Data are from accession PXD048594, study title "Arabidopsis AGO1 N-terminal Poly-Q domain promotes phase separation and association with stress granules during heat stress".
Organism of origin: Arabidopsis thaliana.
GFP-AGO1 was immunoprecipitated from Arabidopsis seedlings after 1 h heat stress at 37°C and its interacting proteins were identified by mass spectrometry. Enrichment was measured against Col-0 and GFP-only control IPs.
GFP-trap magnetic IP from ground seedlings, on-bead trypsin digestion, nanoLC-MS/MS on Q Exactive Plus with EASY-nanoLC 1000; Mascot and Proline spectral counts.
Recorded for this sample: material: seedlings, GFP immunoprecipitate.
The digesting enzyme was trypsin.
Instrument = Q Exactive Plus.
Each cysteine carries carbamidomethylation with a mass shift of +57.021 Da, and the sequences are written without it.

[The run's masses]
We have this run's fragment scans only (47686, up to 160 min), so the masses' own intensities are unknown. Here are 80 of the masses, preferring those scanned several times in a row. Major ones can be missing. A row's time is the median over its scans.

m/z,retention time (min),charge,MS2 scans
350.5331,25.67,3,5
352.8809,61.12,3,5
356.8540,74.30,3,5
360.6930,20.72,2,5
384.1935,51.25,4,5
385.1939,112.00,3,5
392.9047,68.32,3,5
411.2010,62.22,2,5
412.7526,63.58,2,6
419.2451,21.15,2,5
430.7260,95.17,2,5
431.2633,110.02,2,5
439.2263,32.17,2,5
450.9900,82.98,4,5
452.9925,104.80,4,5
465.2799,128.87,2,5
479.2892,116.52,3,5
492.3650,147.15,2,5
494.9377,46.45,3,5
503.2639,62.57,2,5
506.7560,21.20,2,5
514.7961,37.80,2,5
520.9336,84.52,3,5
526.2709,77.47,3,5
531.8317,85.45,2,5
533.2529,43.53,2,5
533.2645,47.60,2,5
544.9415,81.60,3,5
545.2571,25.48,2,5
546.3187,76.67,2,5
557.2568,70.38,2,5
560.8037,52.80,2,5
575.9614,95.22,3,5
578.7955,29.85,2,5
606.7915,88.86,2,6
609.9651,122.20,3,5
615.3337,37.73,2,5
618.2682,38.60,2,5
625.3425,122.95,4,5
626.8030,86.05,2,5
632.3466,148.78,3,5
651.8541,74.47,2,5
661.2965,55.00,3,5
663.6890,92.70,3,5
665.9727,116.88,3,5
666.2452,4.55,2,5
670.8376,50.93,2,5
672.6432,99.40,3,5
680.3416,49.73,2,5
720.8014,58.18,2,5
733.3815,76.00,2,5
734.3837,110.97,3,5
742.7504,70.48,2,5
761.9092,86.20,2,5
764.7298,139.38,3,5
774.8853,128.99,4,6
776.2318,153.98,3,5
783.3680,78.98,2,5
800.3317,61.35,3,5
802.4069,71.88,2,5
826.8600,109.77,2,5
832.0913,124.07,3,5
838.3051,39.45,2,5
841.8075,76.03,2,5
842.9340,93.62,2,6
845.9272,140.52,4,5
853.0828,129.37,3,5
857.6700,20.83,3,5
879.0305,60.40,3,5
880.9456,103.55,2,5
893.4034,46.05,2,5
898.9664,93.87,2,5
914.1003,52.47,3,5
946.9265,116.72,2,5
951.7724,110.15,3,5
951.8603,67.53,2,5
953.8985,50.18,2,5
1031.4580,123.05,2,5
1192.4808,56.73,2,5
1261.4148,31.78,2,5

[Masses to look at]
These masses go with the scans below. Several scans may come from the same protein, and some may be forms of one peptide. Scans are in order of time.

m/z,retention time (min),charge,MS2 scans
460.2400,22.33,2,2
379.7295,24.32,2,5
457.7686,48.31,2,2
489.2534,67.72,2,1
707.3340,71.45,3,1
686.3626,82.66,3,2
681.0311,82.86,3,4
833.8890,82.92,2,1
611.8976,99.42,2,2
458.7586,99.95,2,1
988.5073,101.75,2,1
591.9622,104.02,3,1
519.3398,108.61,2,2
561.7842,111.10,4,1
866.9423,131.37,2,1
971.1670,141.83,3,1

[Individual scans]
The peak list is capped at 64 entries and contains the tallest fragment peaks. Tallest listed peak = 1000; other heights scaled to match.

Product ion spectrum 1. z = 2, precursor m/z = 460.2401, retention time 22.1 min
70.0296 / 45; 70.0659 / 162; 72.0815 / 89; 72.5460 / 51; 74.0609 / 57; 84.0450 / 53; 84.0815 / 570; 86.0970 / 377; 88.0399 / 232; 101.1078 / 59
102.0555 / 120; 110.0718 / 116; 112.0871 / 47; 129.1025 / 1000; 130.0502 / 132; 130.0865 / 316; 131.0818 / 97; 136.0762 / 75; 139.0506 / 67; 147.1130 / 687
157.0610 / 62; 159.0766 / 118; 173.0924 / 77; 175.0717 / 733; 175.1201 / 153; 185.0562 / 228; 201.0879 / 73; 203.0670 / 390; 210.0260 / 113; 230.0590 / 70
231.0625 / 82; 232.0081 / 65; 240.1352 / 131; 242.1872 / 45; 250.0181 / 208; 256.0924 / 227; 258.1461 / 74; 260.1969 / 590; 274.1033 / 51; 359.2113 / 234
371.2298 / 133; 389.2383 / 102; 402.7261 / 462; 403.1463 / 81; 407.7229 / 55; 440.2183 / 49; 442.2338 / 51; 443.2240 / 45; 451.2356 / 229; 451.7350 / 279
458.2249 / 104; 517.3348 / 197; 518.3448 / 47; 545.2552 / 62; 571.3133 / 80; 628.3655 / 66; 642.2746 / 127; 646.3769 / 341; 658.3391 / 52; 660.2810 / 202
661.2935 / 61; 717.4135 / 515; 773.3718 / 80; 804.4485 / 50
Peptide call: DSAEKELK - very high, 99%
From: Glyceraldehyde-3-phosphate dehydrogenase GAPA1, chloroplastic (GAPA1, P25856)
Fragment assignments:
y_1-H2O	129.1025
a_2	175.0717
y_1	147.1130
y_2	260.1969
immonium K-NH3	84.0815
y_6	717.4135
y_7++	402.7261
b_2	203.0670
immonium L/I	86.0970
y_5	646.3769
y_1-NH3	130.0865
y_6++	359.2113
a_1	88.0399
precursor-H2O++	451.2356
b_2-H2O	185.0562
b_3-H2O	256.0924
b_6	660.2810
y_4	517.3348
y_3-H2O	371.2298
internal EK-H2O	240.1352
b_6-H2O	642.2746
immonium E	102.0555
internal SA	159.0766
internal AEKE	458.2249
y_3	389.2383
internal SA-CO	131.0818
b_4	403.1463
b_7	773.3718
internal AE-CO	173.0924
internal EK	258.1461
internal AE	201.0879
y_5-H2O	628.3655
immonium K	101.1078
immonium E-H2O	84.0450
b_3	274.1033
y_7	804.4485
y_2-H2O	242.1872

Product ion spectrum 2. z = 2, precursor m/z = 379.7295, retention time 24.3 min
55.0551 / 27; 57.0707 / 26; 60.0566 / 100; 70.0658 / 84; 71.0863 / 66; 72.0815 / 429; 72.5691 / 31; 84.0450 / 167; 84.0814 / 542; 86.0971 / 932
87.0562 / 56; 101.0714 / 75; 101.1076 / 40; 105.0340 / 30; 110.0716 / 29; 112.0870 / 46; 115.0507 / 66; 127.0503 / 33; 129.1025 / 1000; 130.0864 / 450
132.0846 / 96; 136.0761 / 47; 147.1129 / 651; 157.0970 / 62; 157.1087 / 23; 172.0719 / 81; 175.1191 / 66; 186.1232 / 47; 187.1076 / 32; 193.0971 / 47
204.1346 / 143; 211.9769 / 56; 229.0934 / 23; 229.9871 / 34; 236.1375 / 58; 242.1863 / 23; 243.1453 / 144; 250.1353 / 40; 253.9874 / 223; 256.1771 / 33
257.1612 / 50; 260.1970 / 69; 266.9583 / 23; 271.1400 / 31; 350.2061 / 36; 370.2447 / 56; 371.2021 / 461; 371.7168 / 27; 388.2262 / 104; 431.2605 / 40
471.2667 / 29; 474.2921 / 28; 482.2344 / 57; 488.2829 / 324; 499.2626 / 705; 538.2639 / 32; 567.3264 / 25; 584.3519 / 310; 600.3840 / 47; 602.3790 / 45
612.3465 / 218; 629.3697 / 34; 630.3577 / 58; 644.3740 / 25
Peptide call: unidentified

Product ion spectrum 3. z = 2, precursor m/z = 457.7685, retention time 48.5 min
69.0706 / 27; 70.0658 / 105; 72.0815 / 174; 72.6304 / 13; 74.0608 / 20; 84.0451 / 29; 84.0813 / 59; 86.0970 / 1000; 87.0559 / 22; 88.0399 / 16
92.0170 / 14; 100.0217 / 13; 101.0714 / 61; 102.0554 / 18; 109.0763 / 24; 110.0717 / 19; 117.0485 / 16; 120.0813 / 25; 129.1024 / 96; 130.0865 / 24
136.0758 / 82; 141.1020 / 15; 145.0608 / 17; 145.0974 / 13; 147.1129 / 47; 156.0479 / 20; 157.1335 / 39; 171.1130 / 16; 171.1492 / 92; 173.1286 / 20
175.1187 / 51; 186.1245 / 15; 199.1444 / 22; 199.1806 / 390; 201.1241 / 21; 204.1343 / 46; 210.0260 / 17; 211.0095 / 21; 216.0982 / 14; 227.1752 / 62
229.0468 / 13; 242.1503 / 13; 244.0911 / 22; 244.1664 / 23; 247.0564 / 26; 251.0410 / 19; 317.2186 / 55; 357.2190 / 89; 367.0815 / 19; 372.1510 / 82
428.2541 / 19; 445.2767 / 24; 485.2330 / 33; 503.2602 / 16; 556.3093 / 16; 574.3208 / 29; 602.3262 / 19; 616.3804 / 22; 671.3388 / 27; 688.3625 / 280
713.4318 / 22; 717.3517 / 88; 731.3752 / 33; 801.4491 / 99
Peptide call: IINEQLGK - very high, 99%
From: Methylenetetrahydrofolate reductase (NADH) 1 (MTHFR1, Q9SE60)
Fragment assignments:
immonium L/I	86.0970
a_2	199.1806
y_6	688.3625
y_7	801.4491
y_1-H2O	129.1024
internal NEQ	372.1510
b_2	227.1752
immonium Q	101.0714
immonium K-NH3	84.0813
y_3	317.2186
y_1	147.1129
y_2	204.1343
internal INEQ	485.2330
y_5	574.3208
immonium E-H2O	84.0451
y_6-NH3	671.3388
y_4	445.2767
y_1-NH3	130.0865
immonium N	87.0559
internal NE	244.0911
y_4-NH3	428.2541
immonium E	102.0554
internal LG	171.1130
y_5-H2O	556.3093
y_2-H2O	186.1245
internal NE-CO	216.0982
internal QL	242.1503

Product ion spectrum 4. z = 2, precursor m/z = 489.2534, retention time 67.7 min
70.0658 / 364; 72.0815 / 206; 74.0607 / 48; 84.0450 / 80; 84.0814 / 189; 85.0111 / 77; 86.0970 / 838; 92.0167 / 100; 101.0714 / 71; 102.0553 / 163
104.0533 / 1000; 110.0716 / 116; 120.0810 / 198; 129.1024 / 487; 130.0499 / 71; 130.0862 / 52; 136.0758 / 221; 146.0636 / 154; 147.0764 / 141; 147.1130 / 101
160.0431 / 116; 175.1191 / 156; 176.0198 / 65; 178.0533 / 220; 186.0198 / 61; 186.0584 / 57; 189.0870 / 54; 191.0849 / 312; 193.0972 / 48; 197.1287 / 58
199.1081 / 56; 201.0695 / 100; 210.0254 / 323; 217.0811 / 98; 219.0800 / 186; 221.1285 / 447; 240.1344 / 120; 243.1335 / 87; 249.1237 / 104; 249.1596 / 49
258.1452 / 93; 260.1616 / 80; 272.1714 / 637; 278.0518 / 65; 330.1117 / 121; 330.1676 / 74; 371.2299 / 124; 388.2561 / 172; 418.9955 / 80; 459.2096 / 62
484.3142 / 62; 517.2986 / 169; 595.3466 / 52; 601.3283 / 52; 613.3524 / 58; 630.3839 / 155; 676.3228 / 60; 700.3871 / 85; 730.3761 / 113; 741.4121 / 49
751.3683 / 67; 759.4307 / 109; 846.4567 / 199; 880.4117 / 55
Peptide call: MSELEKLQ - very high, 99%
From: AP-2 complex subunit sigma (AP17, Q84WL9)
Fragment assignments:
immonium M	104.0533
immonium L/I	86.0970
a_2	191.0849
y_7	846.4567
immonium K-NH3	84.0814
b_2	219.0800
y_3	388.2561
y_4	517.2986
immonium E	102.0553
y_5	630.3839
y_1	147.0764
y_3-NH3	371.2299
b_3-H2O	330.1117
y_6	759.4307
b_2-H2O	201.0695
y_2-NH3	243.1335
y_2	260.1616
immonium E-H2O	84.0450
internal SEL	330.1676
y_1-NH3	130.0499
immonium Q	101.0714
internal SELE	459.2096
internal LEKL	484.3142
y_5-NH3	613.3524
y_6-H2O	741.4121

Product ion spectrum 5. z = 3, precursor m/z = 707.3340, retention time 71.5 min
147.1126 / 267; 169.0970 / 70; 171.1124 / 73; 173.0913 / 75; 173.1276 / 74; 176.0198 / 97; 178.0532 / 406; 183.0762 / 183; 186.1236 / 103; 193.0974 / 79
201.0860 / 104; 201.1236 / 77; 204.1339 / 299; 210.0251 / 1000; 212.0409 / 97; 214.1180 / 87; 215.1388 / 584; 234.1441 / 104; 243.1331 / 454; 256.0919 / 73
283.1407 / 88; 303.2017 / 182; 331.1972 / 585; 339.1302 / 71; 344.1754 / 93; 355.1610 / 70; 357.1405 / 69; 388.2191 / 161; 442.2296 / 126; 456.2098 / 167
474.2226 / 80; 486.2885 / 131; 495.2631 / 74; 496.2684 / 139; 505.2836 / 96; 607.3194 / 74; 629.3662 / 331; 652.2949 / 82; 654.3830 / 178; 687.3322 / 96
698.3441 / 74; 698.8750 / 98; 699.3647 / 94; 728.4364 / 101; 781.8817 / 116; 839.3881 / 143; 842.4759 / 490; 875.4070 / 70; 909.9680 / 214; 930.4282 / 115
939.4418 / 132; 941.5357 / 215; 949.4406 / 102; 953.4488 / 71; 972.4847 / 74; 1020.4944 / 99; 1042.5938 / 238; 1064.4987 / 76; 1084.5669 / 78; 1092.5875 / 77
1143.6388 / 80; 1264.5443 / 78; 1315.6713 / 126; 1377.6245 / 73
Peptide call: LEEAN(deam)GKLDEANDNTAMVGK - high, 90%
From: Protein STABILIZED1 (STA1, Q9ZT71)
Fragment assignments:
a_2	215.1388
b_2	243.1331
y_2	204.1339
y_1	147.1126
y_3	303.2017
y_16++	839.3881
y_15++	781.8817
y_18-H2O++	930.4282
y_2-H2O	186.1236
y_9	949.4406
y_5	505.2836
y_12	1264.5443
y_13	1377.6245
b_9-H2O	953.4488

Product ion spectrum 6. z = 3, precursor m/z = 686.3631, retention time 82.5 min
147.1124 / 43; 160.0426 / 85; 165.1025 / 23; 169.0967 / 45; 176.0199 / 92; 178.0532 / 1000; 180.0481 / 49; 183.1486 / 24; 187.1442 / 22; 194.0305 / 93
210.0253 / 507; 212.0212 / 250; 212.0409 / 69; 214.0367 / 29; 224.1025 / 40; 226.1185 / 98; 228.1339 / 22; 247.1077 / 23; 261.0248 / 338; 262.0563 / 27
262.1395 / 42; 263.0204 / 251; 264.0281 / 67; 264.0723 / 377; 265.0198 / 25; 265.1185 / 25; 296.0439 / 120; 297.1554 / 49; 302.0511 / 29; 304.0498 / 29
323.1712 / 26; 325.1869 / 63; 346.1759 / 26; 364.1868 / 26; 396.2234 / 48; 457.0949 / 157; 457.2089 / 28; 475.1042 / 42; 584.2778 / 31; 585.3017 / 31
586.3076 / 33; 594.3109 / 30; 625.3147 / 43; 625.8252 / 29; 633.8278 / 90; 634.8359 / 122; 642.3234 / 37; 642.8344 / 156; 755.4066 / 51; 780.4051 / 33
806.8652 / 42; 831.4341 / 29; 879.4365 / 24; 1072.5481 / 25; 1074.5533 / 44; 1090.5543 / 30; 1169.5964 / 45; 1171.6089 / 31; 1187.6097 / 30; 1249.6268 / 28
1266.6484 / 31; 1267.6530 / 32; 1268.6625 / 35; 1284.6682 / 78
Peptide call: APQVYTIPPPKEQM(ox)AKDK - high, 90%
Fragment assignments:
y_11++	642.8344
y_11-H2O++	633.8278
y_11	1284.6682
b_7-H2O	755.4066
b_3	297.1554
b_4	396.2234
y_10-H2O	1169.5964
b_2	169.0967
y_1	147.1124
y_2	262.1395
b_6-H2O	642.3234
y_11-H2O 13C2	1268.6625
y_11-H2O 13C	1267.6530
y_11-H2O	1266.6484
y_10-H2O++	585.3017
y_9	1090.5543
y_10	1187.6097
y_10++	594.3109
y_14++	831.4341
y_9-H2O	1072.5481

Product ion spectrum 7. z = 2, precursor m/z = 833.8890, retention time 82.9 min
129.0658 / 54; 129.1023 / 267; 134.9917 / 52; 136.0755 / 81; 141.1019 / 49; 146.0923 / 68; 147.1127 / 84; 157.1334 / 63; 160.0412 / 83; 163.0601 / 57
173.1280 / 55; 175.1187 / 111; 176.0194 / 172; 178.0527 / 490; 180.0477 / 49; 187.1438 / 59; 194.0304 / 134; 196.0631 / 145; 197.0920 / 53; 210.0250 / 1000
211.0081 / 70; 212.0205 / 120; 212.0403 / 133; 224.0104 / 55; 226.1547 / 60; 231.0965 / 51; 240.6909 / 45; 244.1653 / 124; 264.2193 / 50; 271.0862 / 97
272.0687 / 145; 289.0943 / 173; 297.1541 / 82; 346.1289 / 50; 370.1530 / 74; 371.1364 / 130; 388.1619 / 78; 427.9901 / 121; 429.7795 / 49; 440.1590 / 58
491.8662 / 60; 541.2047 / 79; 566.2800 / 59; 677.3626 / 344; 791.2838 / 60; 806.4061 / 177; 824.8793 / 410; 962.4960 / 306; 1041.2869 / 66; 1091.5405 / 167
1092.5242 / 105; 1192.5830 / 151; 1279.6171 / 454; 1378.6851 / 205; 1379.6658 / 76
Peptide call: QCVSTEGVEPEYIR - very high, 99%
From: hypothetical protein (AN1_LOCUS26742, A0A654GF01)
Fragment assignments:
y_11	1279.6171
precursor-H2O++	824.8793
y_5	677.3626
y_8	962.4960
y_12	1378.6851
y_6	806.4061
b_2	289.0943
y_9	1091.5405
y_10	1192.5830
b_2-NH3	272.0687
b_3-NH3	371.1364
y_1	175.1187
b_2-H2O	271.0862
immonium Y	136.0755
b_3	388.1619
b_3-H2O	370.1530
internal TE	231.0965

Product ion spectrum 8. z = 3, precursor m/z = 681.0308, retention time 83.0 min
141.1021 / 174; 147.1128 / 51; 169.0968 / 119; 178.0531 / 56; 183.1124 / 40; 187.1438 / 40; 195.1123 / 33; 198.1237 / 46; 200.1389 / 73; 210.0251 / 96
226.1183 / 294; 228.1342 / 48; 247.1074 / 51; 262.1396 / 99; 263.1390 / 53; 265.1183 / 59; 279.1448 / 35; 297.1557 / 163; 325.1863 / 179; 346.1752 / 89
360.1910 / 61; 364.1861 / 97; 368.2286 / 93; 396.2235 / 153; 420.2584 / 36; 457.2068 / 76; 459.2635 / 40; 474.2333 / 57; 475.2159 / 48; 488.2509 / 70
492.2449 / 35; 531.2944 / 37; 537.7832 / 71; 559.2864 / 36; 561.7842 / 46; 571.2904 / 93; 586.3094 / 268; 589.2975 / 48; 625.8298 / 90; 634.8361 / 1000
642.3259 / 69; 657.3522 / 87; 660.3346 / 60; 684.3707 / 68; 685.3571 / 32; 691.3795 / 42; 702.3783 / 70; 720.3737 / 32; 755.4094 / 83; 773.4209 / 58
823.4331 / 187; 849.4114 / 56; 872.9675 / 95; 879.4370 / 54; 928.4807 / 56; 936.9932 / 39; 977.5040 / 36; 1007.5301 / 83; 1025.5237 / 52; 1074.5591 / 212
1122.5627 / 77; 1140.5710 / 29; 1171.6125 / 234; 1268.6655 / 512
Compared with scan 6, the neutral mass is about 16.00 Da lighter. The peaks in common include scan 6's b_2, b_3, b_4, y_1 and y_2. Moved by the same mass, divided by the ion's charge: that scan's y_9 to 1074.5591, y_10 to 1171.6125, y_10++ to 586.3094, y_11 to 1268.6655, y_11++ to 634.8361.
Peptide call: APQVYTIPPPKEQMAKDK - very high, 99%
Fragment assignments:
y_11++	634.8361
y_11	1268.6655
internal PQ	226.1183
y_10++	586.3094
y_10	1171.6125
y_9	1074.5591
y_14++	823.4331
internal PQV	325.1863
a_2	141.1021
b_3	297.1557
b_4	396.2235
b_2	169.0968
y_2	262.1396
internal VYT	364.1861
y_15++	872.9675
a_4	368.2286
y_11-H2O++	625.8298
internal VYT-H2O	346.1752
y_17+++	657.3522
b_7-H2O	755.4094
internal AK	200.1389
y_9++	537.7832
internal PQVYTI	702.3783
internal PQVY	488.2509
b_6-H2O	642.3259
b_6	660.3346
internal YT	265.1183
b_7	773.4209
y_7	849.4114
y_16-NH3++	928.4807
internal VY	263.1390
y_1	147.1128
internal YT-H2O	247.1074
internal QV	228.1342
internal PQVYT	589.2975
internal PQ-CO	198.1237
y_12++	691.3795
y_16++	936.9932
a_5	531.2944
y_8	977.5040
internal PPPK	420.2584
b_5	559.2864
b_3-H2O	279.1448
internal QVYT	492.2449
internal PP	195.1123
y_6	720.3737

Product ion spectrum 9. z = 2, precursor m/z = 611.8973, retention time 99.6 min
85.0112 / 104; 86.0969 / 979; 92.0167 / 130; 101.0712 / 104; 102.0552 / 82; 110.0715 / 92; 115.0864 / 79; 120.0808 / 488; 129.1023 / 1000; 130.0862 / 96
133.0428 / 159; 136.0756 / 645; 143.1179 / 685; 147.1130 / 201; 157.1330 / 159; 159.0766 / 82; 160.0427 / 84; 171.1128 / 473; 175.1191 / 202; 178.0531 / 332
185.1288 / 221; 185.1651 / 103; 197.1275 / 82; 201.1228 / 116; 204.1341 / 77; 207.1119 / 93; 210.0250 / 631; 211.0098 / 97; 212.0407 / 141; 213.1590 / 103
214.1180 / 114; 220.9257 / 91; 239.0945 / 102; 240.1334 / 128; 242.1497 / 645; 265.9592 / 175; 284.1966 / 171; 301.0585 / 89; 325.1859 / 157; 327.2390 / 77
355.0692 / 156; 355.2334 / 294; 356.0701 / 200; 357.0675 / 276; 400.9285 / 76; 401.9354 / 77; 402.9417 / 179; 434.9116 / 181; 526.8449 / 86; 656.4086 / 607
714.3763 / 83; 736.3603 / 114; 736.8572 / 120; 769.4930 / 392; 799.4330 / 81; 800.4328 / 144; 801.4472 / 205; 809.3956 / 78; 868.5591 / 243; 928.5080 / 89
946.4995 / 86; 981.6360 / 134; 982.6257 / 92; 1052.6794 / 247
Peptide call: AVALVLPNLKGK - very high, 99%
From: Glyceraldehyde-3-phosphate dehydrogenase GAPA1, chloroplastic (GAPA1, P25856) (or a close relative)
Fragment assignments:
y_1-H2O	129.1023
immonium L/I	86.0969
a_2	143.1179
b_3	242.1497
y_6	656.4086
b_2	171.1128
y_7	769.4930
b_4	355.2334
y_10	1052.6794
y_8	868.5591
y_1	147.1130
internal VAL	284.1966
internal LPN	325.1859
y_9	981.6360
y_1-NH3	130.0862
y_10++	526.8449
a_4	327.2390
y_2	204.1341

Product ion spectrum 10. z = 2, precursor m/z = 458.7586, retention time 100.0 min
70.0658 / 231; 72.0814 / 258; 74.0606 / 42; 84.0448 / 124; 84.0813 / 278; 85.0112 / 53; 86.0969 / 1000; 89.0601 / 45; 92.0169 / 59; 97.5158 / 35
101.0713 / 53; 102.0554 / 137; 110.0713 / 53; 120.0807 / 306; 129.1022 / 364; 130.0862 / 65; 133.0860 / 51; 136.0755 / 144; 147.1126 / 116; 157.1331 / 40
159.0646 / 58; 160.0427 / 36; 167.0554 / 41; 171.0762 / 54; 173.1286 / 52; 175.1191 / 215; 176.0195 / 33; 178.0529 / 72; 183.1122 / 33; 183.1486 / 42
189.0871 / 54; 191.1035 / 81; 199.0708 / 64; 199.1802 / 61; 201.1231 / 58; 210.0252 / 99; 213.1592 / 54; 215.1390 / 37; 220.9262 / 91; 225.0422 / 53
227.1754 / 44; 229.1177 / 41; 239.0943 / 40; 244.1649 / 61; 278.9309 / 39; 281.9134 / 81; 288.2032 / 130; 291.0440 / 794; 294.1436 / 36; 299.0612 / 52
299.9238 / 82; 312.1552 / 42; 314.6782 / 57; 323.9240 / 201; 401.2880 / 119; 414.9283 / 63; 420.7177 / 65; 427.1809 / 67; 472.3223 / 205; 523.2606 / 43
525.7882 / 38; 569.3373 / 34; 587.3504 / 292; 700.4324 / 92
Peptide call: ESLDALLR - very high, 99%
From: Protein STABILIZED1 (STA1, Q9ZT71)
Fragment assignments:
immonium L/I	86.0969
y_5	587.3504
y_1	175.1191
y_4	472.3223
a_1	102.0554
y_2	288.2032
immonium E-H2O	84.0448
y_3	401.2880
y_6	700.4324
b_4-H2O	427.1809
b_2-H2O	199.0708
a_2	189.0871
b_3-H2O	312.1552
y_5-H2O	569.3373

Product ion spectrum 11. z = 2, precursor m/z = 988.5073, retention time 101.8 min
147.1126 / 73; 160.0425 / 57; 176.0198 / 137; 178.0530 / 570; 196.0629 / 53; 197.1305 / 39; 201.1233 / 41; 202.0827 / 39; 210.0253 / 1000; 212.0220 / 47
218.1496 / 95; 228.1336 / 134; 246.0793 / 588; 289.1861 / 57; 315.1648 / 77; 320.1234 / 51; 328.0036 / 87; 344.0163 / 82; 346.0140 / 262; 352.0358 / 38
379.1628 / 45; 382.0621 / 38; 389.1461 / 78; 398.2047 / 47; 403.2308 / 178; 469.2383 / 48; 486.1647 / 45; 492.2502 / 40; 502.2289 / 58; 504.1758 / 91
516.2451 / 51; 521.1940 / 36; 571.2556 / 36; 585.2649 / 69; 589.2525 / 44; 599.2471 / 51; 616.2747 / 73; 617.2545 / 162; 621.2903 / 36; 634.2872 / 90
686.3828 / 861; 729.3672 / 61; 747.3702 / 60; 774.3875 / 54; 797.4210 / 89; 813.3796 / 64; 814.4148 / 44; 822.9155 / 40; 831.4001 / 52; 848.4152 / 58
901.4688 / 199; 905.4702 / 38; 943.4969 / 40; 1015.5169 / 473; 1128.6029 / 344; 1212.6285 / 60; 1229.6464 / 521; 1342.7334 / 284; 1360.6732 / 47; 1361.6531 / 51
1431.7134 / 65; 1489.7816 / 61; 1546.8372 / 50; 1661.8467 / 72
Peptide call: INSN(deam)GFLTINSQPSVNAAK - very high, 99%
From: Methylenetetrahydrofolate reductase (NADH) 1 (MTHFR1, Q9SE60)
Fragment assignments:
y_7	686.3828
y_12	1229.6464
y_10	1015.5169
y_11	1128.6029
y_13	1342.7334
y_9	901.4688
y_4	403.2308
b_6-NH3	617.2545
b_2	228.1336
y_2	218.1496
b_6	634.2872
y_8-NH3	797.4210
b_3	315.1648
y_1	147.1126
b_6-H2O	616.2747
y_16	1661.8467
y_14	1489.7816
b_7-H2O	729.3672
b_7	747.3702
y_12-NH3	1212.6285
b_8	848.4152
y_3	289.1861
b_8-NH3	831.4001
internal N(deam)GF	320.1234
y_15	1546.8372
internal PSVNA	469.2383
internal PSVN	398.2047
y_2-NH3	201.1233
b_9-H2O	943.4969
y_16-NH3++	822.9155
internal NS	202.0827

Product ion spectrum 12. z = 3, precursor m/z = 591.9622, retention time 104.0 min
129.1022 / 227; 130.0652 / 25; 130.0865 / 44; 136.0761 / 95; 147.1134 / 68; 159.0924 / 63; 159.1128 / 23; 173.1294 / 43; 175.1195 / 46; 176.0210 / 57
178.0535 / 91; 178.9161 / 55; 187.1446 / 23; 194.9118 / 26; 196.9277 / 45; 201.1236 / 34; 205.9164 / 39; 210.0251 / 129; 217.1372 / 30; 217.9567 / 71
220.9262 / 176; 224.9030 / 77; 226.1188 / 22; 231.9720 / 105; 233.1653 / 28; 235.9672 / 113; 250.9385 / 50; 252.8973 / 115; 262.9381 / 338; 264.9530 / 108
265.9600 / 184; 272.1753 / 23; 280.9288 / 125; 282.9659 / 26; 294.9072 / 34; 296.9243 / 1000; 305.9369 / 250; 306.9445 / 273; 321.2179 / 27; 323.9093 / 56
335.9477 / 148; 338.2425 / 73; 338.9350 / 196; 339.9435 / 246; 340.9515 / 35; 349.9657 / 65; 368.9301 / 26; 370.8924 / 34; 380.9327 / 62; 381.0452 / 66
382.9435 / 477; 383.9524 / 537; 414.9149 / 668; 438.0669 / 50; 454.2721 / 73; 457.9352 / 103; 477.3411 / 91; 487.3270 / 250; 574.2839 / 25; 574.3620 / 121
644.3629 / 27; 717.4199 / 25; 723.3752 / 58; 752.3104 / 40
Peptide call: unknown

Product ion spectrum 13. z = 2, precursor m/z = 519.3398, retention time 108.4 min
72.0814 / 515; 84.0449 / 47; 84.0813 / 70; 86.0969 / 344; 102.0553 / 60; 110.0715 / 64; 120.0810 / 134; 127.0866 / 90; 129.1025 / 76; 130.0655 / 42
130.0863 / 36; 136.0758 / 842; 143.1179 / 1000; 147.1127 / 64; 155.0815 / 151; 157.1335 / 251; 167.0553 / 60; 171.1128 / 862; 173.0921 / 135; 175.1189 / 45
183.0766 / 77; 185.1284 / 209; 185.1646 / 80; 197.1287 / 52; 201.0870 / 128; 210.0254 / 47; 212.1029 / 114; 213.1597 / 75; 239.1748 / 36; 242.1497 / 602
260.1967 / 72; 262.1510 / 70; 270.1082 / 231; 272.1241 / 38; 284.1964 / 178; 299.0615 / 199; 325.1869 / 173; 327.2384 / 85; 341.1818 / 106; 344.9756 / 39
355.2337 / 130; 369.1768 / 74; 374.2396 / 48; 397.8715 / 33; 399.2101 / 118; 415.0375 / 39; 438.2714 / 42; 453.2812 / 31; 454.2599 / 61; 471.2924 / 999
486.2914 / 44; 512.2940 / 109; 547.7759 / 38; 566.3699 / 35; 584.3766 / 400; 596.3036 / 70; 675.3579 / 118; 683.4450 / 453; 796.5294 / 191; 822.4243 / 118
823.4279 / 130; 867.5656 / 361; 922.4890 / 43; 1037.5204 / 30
Relative to scan 9, the neutral mass is about 185.12 Da lighter. The peaks in common include that scan's b_2, b_3, b_4 and y_1. Moved by the same mass: scan 9's y_6 to 471.2924 (y_4 here), y_7 to 584.3766 (y_5 here), y_8 to 683.4450 (y_6 here), y_9 to 796.5294 (y_7 here), y_10 to 867.5656 (y_8 here).
Peptide call: AVALVLPNLK - very high, 99%
From: Glyceraldehyde-3-phosphate dehydrogenase GAPA1, chloroplastic (GAPA1, P25856) (or a close relative)
Fragment assignments:
a_2	143.1179
y_4	471.2924
b_2	171.1128
b_3	242.1497
immonium V	72.0814
y_6	683.4450
y_5	584.3766
y_8	867.5656
immonium L/I	86.0969
internal AL-CO	157.1335
internal AL	185.1284
y_7	796.5294
internal VAL	284.1964
internal LPN	325.1869
b_4	355.2337
internal PN	212.1029
a_4	327.2384
internal LV-CO	185.1646
y_1-H2O	129.1025
internal LV	213.1597
y_2	260.1967
immonium K-NH3	84.0813
y_1	147.1127
y_3	374.2396
internal LPNL	438.2714
y_1-NH3	130.0863
y_4-H2O	453.2812

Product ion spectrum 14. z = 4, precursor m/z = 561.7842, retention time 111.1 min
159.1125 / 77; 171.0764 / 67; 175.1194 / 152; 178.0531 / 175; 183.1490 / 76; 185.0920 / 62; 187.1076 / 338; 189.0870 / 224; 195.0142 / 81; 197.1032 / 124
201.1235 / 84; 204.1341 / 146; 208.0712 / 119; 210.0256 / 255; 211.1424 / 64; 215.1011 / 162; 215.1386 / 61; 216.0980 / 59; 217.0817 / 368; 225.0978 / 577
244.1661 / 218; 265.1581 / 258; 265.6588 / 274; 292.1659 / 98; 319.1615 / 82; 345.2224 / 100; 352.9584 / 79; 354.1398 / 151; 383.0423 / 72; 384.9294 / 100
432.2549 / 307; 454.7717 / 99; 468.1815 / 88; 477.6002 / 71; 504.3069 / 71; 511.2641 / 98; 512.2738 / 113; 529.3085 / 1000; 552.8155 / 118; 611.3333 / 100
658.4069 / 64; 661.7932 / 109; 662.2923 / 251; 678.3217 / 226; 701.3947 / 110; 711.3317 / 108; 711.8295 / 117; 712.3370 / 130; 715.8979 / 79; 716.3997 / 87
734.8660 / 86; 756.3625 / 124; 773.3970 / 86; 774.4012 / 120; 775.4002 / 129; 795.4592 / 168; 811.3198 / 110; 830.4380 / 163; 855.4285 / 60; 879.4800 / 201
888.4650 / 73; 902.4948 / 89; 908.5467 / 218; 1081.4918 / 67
Peptide call: none found

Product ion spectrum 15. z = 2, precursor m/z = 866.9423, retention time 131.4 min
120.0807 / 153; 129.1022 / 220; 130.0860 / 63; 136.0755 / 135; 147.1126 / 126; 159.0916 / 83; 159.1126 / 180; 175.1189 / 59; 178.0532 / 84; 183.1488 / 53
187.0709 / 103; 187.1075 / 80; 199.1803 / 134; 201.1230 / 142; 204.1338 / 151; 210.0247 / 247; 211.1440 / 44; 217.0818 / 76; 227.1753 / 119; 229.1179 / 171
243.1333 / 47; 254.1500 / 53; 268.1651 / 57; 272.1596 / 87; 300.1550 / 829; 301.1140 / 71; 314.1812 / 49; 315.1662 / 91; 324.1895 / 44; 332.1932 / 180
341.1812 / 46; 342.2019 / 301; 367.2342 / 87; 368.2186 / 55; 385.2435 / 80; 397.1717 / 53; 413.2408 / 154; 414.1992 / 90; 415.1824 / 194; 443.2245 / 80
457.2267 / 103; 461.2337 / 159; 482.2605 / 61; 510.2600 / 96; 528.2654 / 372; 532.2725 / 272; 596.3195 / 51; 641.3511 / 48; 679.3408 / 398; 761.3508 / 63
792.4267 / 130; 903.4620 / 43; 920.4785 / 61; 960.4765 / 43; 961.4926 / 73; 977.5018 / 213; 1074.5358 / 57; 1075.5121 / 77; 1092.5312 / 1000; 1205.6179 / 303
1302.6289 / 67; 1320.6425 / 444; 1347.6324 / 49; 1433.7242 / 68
Peptide call: ADLLDIN(deam)GQIFAEQGK - very high, 99%
From: Malate dehydrogenase [NADP], chloroplastic (At5g58330, Q8H1E2)
Fragment assignments:
y_10	1092.5312
b_3	300.1550
y_12	1320.6425
y_6	679.3408
b_5	528.2654
y_11	1205.6179
internal DLL	342.2019
y_5	532.2725
y_1-H2O	129.1022
y_9	977.5018
y_3	332.1932
internal DL	229.1179
y_4	461.2337
b_4	413.2408
immonium F	120.0807
y_2	204.1338
internal DL-CO	201.1230
internal LL-CO	199.1803
y_7	792.4267
y_1	147.1126
internal LL	227.1753
b_2	187.0709
internal DLLD	457.2267
b_5-H2O	510.2600
y_3-NH3	315.1662
internal IN(deam)GQ	414.1992
a_3	272.1596
y_2-NH3	187.1075
a_4	385.2435
y_4-H2O	443.2245
y_10-NH3	1075.5121
internal N(deam)GQ	301.1140
y_13	1433.7242
y_12-H2O	1302.6289
y_1-NH3	130.0860
y_8	920.4785
y_3-H2O	314.1812
b_6	641.3511
y_8-NH3	903.4620
y_9-NH3	960.4765

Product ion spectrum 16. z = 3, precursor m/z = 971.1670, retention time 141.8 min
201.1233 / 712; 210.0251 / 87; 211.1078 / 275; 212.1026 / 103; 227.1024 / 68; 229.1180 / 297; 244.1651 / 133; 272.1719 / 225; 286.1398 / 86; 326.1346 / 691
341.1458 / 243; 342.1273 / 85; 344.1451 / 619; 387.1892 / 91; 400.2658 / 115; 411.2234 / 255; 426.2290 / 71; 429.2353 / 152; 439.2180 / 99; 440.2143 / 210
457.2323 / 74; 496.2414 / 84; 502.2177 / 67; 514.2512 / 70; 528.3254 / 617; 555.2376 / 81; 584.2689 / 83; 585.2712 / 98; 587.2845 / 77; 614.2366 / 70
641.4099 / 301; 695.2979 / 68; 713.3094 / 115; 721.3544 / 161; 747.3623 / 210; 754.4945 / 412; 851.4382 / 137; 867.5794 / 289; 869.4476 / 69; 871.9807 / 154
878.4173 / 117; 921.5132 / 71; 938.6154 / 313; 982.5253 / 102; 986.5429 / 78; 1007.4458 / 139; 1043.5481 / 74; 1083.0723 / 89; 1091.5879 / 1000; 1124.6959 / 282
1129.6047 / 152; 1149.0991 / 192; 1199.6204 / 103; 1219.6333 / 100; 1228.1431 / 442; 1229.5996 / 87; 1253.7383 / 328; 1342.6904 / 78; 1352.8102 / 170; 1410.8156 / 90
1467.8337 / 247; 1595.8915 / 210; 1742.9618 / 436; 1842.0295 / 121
Peptide call: EVDIGTDPNEVFQDVEWAILIGAKPR - very high, 99%
From: Malate dehydrogenase [NADP], chloroplastic (At5g58330, Q8H1E2)
Fragment assignments:
y_19++	1091.5879
a_2	201.1233
b_3-H2O	326.1346
b_3	344.1451
y_5	528.3254
y_22++	1228.1431
y_15	1742.9618
y_7	754.4945
y_11	1253.7383
y_9	938.6154
y_6	641.4099
b_2	229.1180
y_8	867.5794
y_10	1124.6959
b_2-H2O	211.1078
y_13	1467.8337
internal PNE	341.1458
y_2	272.1719
y_14	1595.8915
internal PNEV	440.2143
y_20++	1149.0991
y_12	1352.8102
y_15++	871.9807
a_4	429.2353
y_16	1842.0295
y_3	400.2658
y_21++	1199.6204
internal PN	212.1026
y_22-NH3++	1219.6333
b_4-H2O	439.2180
internal DIGT	387.1892
y_19-NH3++	1083.0723
internal DIG	286.1398
b_5-H2O	496.2414
internal PNEVF	587.2845
b_4	457.2323
y_16++	921.5132
b_5	514.2512

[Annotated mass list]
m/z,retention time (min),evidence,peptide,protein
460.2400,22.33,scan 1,DSAEKELK,GAPA1
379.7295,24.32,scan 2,unlabelled,-
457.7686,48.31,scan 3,IINEQLGK,MTHFR1
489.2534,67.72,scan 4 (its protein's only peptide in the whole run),MSELEKLQ,AP17 (rests on one peptide)
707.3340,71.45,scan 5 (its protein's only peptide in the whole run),LEEAN(deam)GKLDEANDNTAMVGK,STA1 (rests on one peptide)
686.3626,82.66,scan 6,APQVYTIPPPKEQM(ox)AKDK,-
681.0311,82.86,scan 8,APQVYTIPPPKEQMAKDK,-
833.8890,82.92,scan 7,QCVSTEGVEPEYIR,hypothetical protein (A0A654GF01)
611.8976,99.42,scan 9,AVALVLPNLKGK,GAPA1 (or a close relative)
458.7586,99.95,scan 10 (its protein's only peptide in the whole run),ESLDALLR,STA1 (rests on one peptide)
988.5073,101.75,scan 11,INSN(deam)GFLTINSQPSVNAAK,MTHFR1
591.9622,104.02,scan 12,unlabelled,-
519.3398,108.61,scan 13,AVALVLPNLK,GAPA1 (or a close relative)
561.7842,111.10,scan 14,unlabelled,-
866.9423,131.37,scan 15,ADLLDIN(deam)GQIFAEQGK,At5g58330
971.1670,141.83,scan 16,EVDIGTDPNEVFQDVEWAILIGAKPR,At5g58330

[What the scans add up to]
- Scans 1, 9 and 13: 3 peptides of Glyceraldehyde-3-phosphate dehydrogenase GAPA1, chloroplastic (GAPA1, P25856). These scans cover residues 276-287 and 324-331 of its 396 residues. 2 of the peptides could also come from a close relative.
- Scans 3 and 11: 2 peptides of Methylenetetrahydrofolate reductase (NADH) 1 (MTHFR1, Q9SE60). These scans cover residues 423-449 of its 592 residues.
- Scans 5 and 10: 2 peptides of Protein STABILIZED1 (STA1, Q9ZT71). These scans cover residues 551-570 and 676-683 of its 1029 residues.
- Scans 15 and 16: 2 peptides of Malate dehydrogenase [NADP], chloroplastic (At5g58330, Q8H1E2). These scans cover residues 162-187 and 194-209 of its 443 residues.